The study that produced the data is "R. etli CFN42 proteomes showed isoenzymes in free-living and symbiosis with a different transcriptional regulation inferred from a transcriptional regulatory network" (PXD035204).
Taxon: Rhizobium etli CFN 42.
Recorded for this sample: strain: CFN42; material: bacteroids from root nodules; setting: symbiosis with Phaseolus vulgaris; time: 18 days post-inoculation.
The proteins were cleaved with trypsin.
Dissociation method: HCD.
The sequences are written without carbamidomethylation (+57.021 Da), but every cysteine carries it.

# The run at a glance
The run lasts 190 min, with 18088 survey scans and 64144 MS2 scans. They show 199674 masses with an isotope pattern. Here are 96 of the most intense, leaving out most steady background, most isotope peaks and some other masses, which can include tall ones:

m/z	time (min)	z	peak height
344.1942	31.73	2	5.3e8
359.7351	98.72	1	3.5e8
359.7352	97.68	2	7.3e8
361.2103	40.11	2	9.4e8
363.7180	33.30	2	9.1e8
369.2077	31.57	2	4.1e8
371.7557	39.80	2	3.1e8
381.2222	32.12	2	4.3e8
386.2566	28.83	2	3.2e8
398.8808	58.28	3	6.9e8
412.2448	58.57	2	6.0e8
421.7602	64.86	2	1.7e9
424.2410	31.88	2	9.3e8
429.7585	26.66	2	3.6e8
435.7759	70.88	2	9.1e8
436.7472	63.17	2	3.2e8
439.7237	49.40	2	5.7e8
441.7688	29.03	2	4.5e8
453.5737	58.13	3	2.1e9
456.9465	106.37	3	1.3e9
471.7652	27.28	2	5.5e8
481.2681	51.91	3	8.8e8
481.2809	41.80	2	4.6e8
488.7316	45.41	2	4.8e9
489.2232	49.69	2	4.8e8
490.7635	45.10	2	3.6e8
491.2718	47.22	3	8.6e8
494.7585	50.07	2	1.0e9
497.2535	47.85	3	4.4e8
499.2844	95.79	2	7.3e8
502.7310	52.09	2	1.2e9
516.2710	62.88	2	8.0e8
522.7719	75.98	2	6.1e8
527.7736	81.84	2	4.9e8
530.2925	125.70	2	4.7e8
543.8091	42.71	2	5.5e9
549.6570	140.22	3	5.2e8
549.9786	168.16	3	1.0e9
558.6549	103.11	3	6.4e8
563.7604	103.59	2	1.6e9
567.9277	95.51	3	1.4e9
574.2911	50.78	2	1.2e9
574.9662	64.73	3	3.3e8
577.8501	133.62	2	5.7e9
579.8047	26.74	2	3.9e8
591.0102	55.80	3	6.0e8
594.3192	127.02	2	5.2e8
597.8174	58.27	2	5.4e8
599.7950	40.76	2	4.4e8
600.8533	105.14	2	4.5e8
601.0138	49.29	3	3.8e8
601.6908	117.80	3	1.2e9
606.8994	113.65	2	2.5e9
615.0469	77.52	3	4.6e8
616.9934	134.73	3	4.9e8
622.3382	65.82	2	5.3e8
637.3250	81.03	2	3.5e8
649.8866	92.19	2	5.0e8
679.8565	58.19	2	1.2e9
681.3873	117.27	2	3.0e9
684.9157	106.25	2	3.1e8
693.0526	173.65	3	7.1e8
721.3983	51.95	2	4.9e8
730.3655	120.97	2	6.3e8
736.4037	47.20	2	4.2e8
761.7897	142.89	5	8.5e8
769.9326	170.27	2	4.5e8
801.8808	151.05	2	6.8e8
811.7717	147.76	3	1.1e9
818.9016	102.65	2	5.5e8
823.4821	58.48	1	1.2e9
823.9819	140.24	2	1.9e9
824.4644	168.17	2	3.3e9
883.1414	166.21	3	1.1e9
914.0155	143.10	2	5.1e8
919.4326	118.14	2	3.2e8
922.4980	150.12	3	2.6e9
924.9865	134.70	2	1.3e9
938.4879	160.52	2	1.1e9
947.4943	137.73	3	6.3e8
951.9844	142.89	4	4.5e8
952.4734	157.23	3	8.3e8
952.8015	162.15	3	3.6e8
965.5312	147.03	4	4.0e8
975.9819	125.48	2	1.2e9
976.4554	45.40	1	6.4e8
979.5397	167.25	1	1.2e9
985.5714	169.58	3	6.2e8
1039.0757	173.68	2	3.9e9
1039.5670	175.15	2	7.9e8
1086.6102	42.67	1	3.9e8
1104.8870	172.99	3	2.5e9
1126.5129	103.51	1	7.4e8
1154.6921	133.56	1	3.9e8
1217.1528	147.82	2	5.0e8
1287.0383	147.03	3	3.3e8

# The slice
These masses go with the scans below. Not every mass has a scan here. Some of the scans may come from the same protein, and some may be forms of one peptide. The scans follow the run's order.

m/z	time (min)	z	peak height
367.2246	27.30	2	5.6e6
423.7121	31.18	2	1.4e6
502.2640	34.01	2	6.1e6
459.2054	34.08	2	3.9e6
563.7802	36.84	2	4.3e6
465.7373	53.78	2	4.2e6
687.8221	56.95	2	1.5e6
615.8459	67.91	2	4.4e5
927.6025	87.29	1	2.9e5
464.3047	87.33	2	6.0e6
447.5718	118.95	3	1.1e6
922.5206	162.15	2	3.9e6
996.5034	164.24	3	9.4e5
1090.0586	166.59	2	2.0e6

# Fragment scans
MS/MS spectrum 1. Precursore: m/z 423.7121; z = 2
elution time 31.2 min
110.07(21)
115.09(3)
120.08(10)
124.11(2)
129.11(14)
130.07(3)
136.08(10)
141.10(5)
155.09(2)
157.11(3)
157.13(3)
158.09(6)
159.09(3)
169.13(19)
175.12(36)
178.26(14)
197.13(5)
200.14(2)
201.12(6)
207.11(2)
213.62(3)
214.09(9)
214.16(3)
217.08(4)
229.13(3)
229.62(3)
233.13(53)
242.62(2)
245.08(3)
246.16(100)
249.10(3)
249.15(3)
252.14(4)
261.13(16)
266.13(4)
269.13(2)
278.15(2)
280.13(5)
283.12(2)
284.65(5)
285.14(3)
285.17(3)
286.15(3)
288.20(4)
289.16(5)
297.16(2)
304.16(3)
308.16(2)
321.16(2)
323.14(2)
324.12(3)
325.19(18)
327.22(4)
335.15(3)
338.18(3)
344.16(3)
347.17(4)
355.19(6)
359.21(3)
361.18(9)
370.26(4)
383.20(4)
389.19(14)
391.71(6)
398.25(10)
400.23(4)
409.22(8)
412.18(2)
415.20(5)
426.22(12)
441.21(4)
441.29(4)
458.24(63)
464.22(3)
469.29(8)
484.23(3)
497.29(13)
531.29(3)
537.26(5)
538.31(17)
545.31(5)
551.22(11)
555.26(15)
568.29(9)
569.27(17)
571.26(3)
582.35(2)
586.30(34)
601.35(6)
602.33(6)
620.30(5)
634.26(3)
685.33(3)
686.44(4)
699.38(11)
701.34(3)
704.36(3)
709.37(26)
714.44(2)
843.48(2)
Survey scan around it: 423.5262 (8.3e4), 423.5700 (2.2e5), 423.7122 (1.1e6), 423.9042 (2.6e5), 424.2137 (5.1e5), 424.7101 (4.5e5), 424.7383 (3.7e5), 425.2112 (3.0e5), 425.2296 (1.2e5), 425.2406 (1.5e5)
Best hit: M(+15.99)LQPDAR 99%
Peaks accounted for:
* 175.12 = y_1
* 246.16 = y_2
* 361.18 = y_3
* 458.24 = y_4
* 229.62 = y_4++
* 586.30 = y_5
* 699.38 = y_6
* 261.13 = b_2
* 389.19 = b_3
* 157.11 = y_1-H2O
* 158.09 = y_1-NH3
* 229.13 = y_2-NH3
* 344.16 = y_3-NH3
* 441.21 = y_4-NH3
* 568.29 = y_5-H2O
* 569.27 = y_5-NH3
* 284.65 = y_5-H2O++
* 285.14 = y_5-NH3++
* 197.13 = b_2-CH4SO
* 325.19 = b_3-CH4SO
* 233.13 = a_2
* 391.71 = precursor-CH4SO++
* 415.20 = precursor-NH3++

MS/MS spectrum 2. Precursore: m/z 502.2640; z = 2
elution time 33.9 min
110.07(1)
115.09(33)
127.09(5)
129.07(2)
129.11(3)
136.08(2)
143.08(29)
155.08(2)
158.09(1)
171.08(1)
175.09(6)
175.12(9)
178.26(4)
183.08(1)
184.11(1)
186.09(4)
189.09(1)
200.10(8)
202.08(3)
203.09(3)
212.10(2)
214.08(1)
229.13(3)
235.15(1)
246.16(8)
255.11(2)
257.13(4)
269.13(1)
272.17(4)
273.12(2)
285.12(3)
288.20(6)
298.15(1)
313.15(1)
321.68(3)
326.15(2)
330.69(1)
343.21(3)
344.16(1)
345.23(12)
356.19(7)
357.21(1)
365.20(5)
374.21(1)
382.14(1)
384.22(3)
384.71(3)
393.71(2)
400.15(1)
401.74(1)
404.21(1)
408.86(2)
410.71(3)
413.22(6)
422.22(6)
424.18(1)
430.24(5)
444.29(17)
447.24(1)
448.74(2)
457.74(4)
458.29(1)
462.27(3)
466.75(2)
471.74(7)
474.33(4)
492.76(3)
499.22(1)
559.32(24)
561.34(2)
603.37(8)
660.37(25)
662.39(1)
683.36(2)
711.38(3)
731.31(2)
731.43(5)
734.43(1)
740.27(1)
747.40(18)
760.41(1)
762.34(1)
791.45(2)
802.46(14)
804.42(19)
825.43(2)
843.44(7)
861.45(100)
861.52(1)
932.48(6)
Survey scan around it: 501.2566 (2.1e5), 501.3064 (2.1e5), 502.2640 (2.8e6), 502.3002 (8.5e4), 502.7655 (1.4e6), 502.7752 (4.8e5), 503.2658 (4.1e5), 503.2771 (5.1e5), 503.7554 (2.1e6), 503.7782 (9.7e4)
Best hit: AAGGSTDVVAR 99%
Peaks accounted for:
* 175.12 = y_1
* 246.16 = y_2
* 345.23 = y_3
* 444.29 = y_4
* 559.32 = y_5
* 660.37 = y_6
* 330.69 = y_6++
* 747.40 = y_7
* 374.21 = y_7++
* 804.42 = y_8
* 861.45 = y_9
* 932.48 = y_10
* 466.75 = y_10++
* 143.08 = b_2
* 200.10 = b_3
* 257.13 = b_4
* 344.16 = b_5
* 158.09 = y_1-NH3
* 229.13 = y_2-NH3
* 321.68 = y_6-H2O++
* 365.20 = y_7-H2O++
* 393.71 = y_8-H2O++
* 843.44 = y_9-H2O
* 422.22 = y_9-H2O++
* 457.74 = y_10-H2O++
* 326.15 = b_5-H2O
* 115.09 = a_2
* 129.07 = int AG
* 171.08 = int ST-H2O
* 186.09 = int AGG
* 189.09 = int ST
* 202.08 = int GGS
* 273.12 = int AGGS

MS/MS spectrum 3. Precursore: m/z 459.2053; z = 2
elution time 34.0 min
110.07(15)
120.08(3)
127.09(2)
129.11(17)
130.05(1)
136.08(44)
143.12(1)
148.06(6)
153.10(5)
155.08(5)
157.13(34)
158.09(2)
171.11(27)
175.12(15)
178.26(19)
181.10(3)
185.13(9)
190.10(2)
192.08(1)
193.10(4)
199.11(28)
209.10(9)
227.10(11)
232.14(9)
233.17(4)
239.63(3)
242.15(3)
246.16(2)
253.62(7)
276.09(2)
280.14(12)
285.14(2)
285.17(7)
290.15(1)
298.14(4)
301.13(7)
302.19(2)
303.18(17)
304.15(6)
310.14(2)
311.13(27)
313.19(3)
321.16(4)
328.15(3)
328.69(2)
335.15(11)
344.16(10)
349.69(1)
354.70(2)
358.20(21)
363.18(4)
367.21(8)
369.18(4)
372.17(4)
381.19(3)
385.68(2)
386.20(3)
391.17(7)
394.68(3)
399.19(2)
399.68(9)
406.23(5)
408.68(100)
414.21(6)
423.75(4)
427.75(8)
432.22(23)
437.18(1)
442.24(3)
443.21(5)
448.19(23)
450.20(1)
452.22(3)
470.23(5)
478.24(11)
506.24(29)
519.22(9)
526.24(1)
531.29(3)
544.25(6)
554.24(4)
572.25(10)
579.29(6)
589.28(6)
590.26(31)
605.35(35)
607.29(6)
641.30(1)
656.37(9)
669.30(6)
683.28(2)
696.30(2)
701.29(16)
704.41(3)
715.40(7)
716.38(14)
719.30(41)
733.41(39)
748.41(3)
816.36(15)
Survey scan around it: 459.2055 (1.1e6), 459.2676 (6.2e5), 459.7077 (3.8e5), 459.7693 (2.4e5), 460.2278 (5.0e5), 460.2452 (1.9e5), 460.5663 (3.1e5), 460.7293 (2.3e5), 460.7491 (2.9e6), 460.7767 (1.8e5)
Best hit: TPEAAHYE 99%
Peaks accounted for:
* 148.06 = y_1
* 311.13 = y_2
* 448.19 = y_3
* 519.22 = y_4
* 590.26 = y_5
* 719.30 = y_6
* 816.36 = y_7
* 408.68 = y_7++
* 199.11 = b_2
* 328.15 = b_3
* 399.19 = b_4
* 470.23 = b_5
* 607.29 = b_6
* 304.15 = b_6++
* 385.68 = b_7++
* 130.05 = y_1-H2O
* 572.25 = y_5-H2O
* 701.29 = y_6-H2O
* 399.68 = y_7-H2O++
* 181.10 = b_2-H2O
* 310.14 = b_3-H2O
* 452.22 = b_5-H2O
* 589.28 = b_6-H2O
* 171.11 = a_2
* 579.29 = a_6
* 450.20 = precursor-H2O++
* 209.10 = int AH
* 227.10 = int PE
* 280.14 = int AAH
* 298.14 = int PEA
* 301.13 = int HY
* 369.18 = int PEAA
* 372.17 = int AHY
* 443.21 = int AAHY
* 506.24 = int PEAAH
* 669.30 = int PEAAHY
* 110.07 = H immonium
* 136.08 = Y immonium

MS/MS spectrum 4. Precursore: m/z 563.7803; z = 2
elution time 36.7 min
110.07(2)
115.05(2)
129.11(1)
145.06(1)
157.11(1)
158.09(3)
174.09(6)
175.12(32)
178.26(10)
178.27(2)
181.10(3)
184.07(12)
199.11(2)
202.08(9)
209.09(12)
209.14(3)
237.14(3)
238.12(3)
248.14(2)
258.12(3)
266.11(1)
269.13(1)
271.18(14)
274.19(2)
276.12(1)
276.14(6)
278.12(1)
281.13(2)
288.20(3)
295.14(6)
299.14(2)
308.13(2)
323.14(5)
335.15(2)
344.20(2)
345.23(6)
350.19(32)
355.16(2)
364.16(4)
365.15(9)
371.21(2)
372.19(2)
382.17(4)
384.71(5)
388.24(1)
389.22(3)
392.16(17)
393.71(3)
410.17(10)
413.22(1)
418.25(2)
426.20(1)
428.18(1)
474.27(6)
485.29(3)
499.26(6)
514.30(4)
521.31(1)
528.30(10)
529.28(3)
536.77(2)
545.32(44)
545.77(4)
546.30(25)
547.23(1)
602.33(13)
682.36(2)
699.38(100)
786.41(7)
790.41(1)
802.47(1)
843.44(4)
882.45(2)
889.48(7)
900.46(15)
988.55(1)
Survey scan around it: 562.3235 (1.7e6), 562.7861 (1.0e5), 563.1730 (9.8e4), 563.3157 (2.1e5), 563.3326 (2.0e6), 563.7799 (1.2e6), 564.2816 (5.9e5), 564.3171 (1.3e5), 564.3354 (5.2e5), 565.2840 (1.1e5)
Best hit: EPGGSPGAEAVR 99%
Peaks accounted for:
* 175.12 = y_1
* 274.19 = y_2
* 345.23 = y_3
* 474.27 = y_4
* 602.33 = y_6
* 699.38 = y_7
* 350.19 = y_7++
* 786.41 = y_8
* 393.71 = y_8++
* 843.44 = y_9
* 900.46 = y_10
* 499.26 = y_11++
* 428.18 = b_5
* 157.11 = y_1-H2O
* 158.09 = y_1-NH3
* 682.36 = y_7-NH3
* 384.71 = y_8-H2O++
* 413.22 = y_9-H2O++
* 882.45 = y_10-H2O
* 209.09 = b_2-H2O
* 266.11 = b_3-H2O
* 323.14 = b_4-H2O
* 410.17 = b_5-H2O
* 199.11 = a_2
* 115.05 = int GG
* 145.06 = int GS
* 184.07 = int GGS-H2O
* 202.08 = int GGS
* 299.14 = int PGGS
* 355.16 = int PGAE
* 426.20 = int PGAEA

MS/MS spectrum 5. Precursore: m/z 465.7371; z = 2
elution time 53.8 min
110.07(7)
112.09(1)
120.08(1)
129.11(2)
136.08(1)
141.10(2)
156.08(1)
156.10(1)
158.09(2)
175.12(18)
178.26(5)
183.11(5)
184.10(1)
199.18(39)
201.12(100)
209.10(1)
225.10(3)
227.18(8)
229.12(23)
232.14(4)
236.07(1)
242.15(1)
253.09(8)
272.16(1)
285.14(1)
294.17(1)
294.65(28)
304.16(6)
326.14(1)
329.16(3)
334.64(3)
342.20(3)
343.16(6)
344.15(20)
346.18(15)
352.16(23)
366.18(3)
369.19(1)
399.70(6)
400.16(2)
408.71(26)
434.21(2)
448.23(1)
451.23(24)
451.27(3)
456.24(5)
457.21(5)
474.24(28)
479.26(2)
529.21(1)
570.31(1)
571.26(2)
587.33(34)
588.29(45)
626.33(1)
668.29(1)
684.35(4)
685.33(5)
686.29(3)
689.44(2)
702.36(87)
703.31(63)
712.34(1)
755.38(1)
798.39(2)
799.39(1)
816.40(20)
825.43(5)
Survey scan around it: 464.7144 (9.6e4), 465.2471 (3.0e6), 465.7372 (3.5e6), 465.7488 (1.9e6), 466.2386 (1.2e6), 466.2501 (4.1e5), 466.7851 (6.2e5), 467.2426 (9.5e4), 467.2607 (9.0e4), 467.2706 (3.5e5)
Best hit: DLDLQNGR 99%
Peaks accounted for:
* 175.12 = y_1
* 232.14 = y_2
* 346.18 = y_3
* 474.24 = y_4
* 587.33 = y_5
* 294.17 = y_5++
* 702.36 = y_6
* 229.12 = b_2
* 344.15 = b_3
* 158.09 = y_1-NH3
* 329.16 = y_3-NH3
* 456.24 = y_4-H2O
* 570.31 = y_5-NH3
* 684.35 = y_6-H2O
* 685.33 = y_6-NH3
* 326.14 = b_3-H2O
* 201.12 = a_2
* 242.15 = int LQ
* 112.09 = R-NH3 immonium
Looks chimeric with: LLDHFER [z=2] - b_2 227.18, y_2 304.16, b_3 342.20, y_3 451.23, b_4 479.26, y_4 588.29, b_5 626.33, b_6 755.38, y_6 816.40

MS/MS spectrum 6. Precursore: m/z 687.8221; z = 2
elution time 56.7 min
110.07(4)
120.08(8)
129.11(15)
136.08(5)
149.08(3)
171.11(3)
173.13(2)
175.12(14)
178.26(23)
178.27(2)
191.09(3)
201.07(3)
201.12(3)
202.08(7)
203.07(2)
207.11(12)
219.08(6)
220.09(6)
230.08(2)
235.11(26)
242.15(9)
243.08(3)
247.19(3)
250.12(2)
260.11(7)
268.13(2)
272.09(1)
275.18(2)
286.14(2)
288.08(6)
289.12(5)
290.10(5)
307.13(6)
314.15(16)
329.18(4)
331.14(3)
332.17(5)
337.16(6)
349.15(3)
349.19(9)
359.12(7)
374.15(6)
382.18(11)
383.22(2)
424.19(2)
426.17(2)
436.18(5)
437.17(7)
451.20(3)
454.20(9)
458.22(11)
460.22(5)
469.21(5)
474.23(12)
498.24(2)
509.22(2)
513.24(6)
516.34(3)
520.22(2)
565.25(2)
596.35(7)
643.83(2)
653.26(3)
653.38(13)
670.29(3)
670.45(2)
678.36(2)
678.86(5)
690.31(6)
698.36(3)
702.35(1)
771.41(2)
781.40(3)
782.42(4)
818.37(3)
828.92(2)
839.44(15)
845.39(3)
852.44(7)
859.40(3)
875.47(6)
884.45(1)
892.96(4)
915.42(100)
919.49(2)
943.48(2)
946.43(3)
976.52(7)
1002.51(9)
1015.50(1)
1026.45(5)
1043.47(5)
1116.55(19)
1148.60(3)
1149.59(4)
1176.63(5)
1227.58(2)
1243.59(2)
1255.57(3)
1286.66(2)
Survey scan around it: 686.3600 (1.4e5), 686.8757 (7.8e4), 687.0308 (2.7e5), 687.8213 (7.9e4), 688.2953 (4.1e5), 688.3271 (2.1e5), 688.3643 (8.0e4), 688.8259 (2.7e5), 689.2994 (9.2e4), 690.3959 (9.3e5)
Best hit: MSLQPQSEPSDR 99%
Peaks accounted for:
* 175.12 = y_1
* 474.23 = y_4
* 690.31 = y_6
* 818.37 = y_7
* 915.42 = y_8
* 458.22 = y_8++
* 1043.47 = y_9
* 1243.59 = y_11
* 219.08 = b_2
* 332.17 = b_3
* 460.22 = b_4
* 1026.45 = y_9-NH3
* 513.24 = y_9-H2O++
* 201.07 = b_2-H2O
* 314.15 = b_3-H2O
* 191.09 = a_2
* 329.18 = int SLQ

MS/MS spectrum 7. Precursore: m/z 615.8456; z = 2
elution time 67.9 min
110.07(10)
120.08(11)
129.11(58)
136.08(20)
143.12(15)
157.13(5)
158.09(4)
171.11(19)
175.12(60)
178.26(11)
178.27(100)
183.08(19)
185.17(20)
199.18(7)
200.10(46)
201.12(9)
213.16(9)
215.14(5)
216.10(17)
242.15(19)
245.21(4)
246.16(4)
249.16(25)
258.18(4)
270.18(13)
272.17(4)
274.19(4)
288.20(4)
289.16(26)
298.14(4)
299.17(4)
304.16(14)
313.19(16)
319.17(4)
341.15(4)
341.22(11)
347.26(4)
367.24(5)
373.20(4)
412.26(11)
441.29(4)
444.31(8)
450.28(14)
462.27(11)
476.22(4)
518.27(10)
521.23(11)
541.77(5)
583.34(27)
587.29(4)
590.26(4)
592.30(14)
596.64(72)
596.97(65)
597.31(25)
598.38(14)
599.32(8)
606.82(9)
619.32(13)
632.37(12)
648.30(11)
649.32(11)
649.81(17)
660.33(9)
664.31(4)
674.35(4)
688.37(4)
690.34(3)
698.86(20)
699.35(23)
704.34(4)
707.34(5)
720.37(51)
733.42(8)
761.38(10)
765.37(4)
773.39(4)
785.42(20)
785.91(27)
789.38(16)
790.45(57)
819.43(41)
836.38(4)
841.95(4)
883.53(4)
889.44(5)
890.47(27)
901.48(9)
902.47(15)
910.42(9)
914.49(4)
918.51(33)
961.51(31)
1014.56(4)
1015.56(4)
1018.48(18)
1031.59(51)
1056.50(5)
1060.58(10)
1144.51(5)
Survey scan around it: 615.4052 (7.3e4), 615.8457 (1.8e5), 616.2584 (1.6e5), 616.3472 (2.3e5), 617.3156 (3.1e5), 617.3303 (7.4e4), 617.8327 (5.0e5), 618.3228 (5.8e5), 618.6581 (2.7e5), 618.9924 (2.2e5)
Best hit: GIVAAVTTTQGGR 99%
Peaks accounted for:
* 175.12 = y_1
* 289.16 = y_3
* 518.27 = y_5
* 619.32 = y_6
* 720.37 = y_7
* 819.43 = y_8
* 890.47 = y_9
* 961.51 = y_10
* 1060.58 = y_11
* 171.11 = b_2
* 270.18 = b_3
* 341.22 = b_4
* 412.26 = b_5
* 158.09 = y_1-NH3
* 143.12 = a_2
* 242.15 = int VAA

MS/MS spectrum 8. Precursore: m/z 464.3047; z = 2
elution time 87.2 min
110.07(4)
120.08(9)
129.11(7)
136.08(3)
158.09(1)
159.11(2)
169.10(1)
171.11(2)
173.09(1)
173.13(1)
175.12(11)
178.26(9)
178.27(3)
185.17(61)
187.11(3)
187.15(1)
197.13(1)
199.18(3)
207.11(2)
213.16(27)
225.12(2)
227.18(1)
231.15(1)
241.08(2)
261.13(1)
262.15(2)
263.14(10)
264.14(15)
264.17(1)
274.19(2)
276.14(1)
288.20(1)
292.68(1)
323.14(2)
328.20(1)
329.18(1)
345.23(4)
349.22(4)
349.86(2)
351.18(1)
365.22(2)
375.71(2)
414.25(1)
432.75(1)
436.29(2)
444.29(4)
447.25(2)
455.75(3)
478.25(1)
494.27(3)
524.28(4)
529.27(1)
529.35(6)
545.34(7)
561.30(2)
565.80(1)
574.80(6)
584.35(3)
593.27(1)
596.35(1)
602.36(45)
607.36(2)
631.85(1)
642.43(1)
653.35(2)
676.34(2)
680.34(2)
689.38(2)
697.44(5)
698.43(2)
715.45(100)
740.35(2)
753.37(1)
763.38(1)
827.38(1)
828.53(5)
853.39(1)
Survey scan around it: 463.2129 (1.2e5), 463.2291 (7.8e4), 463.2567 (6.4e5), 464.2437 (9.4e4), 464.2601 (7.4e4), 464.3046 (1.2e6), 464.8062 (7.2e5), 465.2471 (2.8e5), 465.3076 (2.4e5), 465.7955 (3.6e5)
Best hit: VILGTVAVR 99%
Peaks accounted for:
* 175.12 = y_1
* 274.19 = y_2
* 345.23 = y_3
* 444.29 = y_4
* 545.34 = y_5
* 602.36 = y_6
* 715.45 = y_7
* 828.53 = y_8
* 213.16 = b_2
* 158.09 = y_1-NH3
* 328.20 = y_3-NH3
* 264.17 = y_5-H2O++
* 584.35 = y_6-H2O
* 292.68 = y_6-H2O++
* 697.44 = y_7-H2O
* 349.22 = y_7-H2O++
* 185.17 = a_2
* 171.11 = int LG
* 199.18 = int IL-CO
* 227.18 = int IL
* 329.18 = int GTVA

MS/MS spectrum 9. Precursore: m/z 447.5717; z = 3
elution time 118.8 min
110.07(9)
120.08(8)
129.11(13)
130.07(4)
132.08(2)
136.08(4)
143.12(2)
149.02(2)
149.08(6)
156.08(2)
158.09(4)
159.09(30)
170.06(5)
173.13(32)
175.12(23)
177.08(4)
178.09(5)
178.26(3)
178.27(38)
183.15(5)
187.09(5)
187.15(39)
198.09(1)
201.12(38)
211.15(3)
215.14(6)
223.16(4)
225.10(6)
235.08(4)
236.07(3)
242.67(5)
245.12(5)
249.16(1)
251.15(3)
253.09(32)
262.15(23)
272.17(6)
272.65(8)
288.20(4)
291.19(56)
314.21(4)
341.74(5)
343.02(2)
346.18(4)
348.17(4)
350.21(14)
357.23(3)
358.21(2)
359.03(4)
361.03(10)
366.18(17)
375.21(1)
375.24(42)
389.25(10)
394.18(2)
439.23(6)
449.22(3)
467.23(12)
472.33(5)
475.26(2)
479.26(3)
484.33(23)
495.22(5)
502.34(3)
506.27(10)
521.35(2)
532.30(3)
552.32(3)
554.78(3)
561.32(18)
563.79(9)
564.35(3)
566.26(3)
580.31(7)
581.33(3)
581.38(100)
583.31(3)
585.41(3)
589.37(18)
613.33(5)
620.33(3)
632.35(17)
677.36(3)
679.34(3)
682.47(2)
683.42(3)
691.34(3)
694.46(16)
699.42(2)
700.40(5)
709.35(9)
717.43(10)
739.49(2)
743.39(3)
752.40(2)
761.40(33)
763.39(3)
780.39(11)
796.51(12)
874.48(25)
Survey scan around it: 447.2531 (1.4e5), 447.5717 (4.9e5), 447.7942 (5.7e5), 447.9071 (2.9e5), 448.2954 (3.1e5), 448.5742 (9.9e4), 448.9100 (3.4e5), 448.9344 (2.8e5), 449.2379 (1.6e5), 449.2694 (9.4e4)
Best hit: TLDHIEAWLSR 99%
Peaks accounted for:
* 175.12 = y_1
* 262.15 = y_2
* 375.24 = y_3
* 561.32 = y_4
* 632.35 = y_5
* 761.40 = y_6
* 874.48 = y_7
* 506.27 = y_8++
* 563.79 = y_9++
* 620.33 = y_10++
* 215.14 = b_2
* 467.23 = b_4
* 580.31 = b_5
* 709.35 = b_6
* 780.39 = b_7
* 158.09 = y_1-NH3
* 245.12 = y_2-NH3
* 357.23 = y_3-H2O
* 358.21 = y_3-NH3
* 272.65 = y_4-NH3++
* 743.39 = y_6-H2O
* 554.78 = y_9-H2O++
* 449.22 = b_4-H2O
* 691.34 = b_6-H2O
* 346.18 = b_6-H2O++
* 187.15 = a_2
* 439.23 = a_4
* 552.32 = a_5
* 752.40 = a_7
* 366.18 = int LDH
* 479.26 = int LDHI
* 495.22 = int DHIE
* 110.07 = H immonium
* 159.09 = W immonium

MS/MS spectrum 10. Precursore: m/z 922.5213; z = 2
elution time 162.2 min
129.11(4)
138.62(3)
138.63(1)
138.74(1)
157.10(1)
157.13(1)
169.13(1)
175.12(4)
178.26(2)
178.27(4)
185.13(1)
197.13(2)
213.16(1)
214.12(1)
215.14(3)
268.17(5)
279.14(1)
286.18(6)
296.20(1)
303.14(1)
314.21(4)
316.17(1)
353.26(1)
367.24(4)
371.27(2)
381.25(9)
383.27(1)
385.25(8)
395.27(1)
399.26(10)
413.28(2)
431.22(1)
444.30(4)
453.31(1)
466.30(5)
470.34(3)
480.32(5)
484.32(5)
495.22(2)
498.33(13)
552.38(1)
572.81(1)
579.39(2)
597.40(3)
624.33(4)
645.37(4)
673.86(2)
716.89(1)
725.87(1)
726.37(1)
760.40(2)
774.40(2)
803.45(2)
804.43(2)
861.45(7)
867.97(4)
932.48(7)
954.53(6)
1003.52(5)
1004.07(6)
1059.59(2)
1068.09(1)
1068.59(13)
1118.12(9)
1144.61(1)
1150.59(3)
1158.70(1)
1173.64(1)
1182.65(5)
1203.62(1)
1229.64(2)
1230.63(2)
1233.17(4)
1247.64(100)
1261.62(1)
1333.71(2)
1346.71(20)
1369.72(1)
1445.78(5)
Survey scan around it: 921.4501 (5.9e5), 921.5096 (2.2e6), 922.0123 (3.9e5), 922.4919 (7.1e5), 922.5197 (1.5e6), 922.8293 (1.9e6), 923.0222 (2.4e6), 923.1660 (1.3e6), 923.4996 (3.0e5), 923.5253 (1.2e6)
Compared with scan 2, the neutral mass is about 840.51 Da heavier. Shared peaks include that scan's y_1, y_4, y_8, y_9 and y_10.
Best hit: AITLVVPFAAGGSTDVVAR 99%
Peaks accounted for:
* 175.12 = y_1
* 444.30 = y_4
* 804.43 = y_8
* 861.45 = y_9
* 932.48 = y_10
* 1003.52 = y_11
* 1150.59 = y_12
* 1247.64 = y_13
* 624.33 = y_13++
* 1346.71 = y_14
* 673.86 = y_14++
* 1445.78 = y_15
* 185.13 = b_2
* 286.18 = b_3
* 399.26 = b_4
* 498.33 = b_5
* 597.40 = b_6
* 1229.64 = y_13-H2O
* 1230.63 = y_13-NH3
* 268.17 = b_3-H2O
* 381.25 = b_4-H2O
* 480.32 = b_5-H2O
* 579.39 = b_6-H2O
* 157.13 = a_2
* 371.27 = a_4
* 470.34 = a_5
* 169.13 = int VP-CO
* 197.13 = int VP
* 213.16 = int LV
* 215.14 = int IT
* 296.20 = int VVP
* 314.21 = int TLV
* 316.17 = int PFA
* 413.28 = int TLVV

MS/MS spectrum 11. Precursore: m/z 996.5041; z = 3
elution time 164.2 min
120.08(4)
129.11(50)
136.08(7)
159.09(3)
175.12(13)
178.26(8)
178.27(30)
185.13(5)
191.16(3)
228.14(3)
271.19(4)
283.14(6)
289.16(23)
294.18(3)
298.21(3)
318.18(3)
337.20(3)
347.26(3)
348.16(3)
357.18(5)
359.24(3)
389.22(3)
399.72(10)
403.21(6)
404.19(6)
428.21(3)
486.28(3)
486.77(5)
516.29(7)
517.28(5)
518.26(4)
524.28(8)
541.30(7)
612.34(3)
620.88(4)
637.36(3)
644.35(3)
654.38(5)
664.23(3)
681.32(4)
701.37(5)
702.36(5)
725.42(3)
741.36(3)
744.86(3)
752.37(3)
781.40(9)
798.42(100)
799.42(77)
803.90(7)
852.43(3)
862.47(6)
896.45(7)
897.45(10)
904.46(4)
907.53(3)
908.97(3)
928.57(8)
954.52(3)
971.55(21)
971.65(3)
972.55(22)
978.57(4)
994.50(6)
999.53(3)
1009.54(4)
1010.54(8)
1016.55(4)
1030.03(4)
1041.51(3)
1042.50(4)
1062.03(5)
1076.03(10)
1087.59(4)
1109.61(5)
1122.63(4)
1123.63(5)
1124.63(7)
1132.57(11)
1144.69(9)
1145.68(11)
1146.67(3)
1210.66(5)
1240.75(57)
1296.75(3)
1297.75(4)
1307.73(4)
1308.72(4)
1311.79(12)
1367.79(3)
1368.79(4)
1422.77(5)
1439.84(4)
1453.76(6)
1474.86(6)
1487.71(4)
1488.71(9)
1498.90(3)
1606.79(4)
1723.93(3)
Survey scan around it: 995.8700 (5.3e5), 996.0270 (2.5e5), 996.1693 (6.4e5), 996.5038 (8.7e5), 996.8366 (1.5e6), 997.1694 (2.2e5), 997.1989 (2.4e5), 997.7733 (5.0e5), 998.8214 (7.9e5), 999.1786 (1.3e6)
Best hit: none found

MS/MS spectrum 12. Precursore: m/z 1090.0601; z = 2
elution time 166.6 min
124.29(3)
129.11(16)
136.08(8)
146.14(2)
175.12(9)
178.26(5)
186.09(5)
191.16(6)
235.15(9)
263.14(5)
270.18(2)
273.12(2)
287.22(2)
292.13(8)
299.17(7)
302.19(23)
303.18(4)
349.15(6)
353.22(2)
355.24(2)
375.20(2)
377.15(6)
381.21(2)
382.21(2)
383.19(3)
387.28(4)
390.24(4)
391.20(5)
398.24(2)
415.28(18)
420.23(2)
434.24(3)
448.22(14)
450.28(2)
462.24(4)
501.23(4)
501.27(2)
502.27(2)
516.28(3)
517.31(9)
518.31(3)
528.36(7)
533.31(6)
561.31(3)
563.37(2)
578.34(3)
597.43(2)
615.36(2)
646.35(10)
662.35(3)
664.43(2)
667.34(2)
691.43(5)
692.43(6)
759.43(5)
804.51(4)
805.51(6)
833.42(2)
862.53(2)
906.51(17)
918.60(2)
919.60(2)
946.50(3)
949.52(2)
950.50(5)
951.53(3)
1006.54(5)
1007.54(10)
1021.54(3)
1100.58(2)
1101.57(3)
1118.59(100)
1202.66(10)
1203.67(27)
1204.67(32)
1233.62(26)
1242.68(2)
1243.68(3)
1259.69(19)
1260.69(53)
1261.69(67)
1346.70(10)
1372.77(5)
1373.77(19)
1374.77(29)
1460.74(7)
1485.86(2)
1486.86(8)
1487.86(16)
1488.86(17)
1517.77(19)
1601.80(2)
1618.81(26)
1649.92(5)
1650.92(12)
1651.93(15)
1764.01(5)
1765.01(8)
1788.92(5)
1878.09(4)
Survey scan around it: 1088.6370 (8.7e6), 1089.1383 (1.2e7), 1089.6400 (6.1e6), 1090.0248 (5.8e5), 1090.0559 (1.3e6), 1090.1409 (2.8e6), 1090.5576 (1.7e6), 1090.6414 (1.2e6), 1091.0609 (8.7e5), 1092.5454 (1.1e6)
Best hit: VYQGITGNLDPDFIETLQR 99%
Peaks accounted for:
* 175.12 = y_1
* 303.18 = y_2
* 517.31 = y_4
* 646.35 = y_5
* 759.43 = y_6
* 906.51 = y_7
* 1021.54 = y_8
* 1118.59 = y_9
* 1233.62 = y_10
* 1346.70 = y_11
* 1460.74 = y_12
* 1517.77 = y_13
* 1618.81 = y_14
* 1788.92 = y_16
* 263.14 = b_2
* 391.20 = b_3
* 448.22 = b_4
* 561.31 = b_5
* 662.35 = b_6
* 833.42 = b_8
* 946.50 = b_9
* 1100.58 = y_9-H2O
* 1101.57 = y_9-NH3
* 1601.80 = y_14-NH3
* 235.15 = a_2
* 420.23 = a_4
* 533.31 = a_5
* 273.12 = int TGN
* 299.17 = int QGI
* 349.15 = int YQG
* 462.24 = int YQGI
* 136.08 = Y immonium

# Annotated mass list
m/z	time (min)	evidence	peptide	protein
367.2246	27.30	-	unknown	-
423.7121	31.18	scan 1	M(+15.99)LQPDAR	hisA
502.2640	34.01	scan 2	AAGGSTDVVAR	Hypothetical conserved protein (Q2K4H2)
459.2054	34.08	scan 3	TPEAAHYE	tmk
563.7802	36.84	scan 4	EPGGSPGAEAVR	tmk
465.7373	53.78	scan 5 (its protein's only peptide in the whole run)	DLDLQNGR	Probable octopine ABC transporter, substrate-binding protein (Q2K072) (rests on one peptide)
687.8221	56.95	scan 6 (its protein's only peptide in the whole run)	MSLQPQSEPSDR	Transcriptional regulator protein (Q2KBR6) (rests on one peptide)
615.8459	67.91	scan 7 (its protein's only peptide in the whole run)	GIVAAVTTTQGGR	Transcriptional regulator protein, GntR family (Q2JZE9) (rests on one peptide)
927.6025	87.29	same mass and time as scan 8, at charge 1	VILGTVAVR	hisA
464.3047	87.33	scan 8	VILGTVAVR	hisA
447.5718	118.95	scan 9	TLDHIEAWLSR	hisA
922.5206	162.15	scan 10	AITLVVPFAAGGSTDVVAR	Hypothetical conserved protein (Q2K4H2)
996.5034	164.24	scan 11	unknown	-
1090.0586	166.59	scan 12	VYQGITGNLDPDFIETLQR	tmk

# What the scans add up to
- Scans 1, 8 and 9: 3 peptides of 1-(5-phosphoribosyl)-5-[(5-phosphoribosylamino)methylideneamino] imidazole-4-carboxamide isomerase (hisA, Q2KE60). These scans cover residues 85-95, 100-108 and 208-214 of its 248 residues.
- Scans 2 and 10: 2 peptides of Hypothetical conserved protein (RHE_CH03508, Q2K4H2). These scans cover residues 37-55 of its 330 residues.
- Scans 3, 4 and 12: 3 peptides of Thymidylate kinase (tmk, Q2K893). These scans cover residues 52-63, 116-134 and 229-236 of its 236 residues.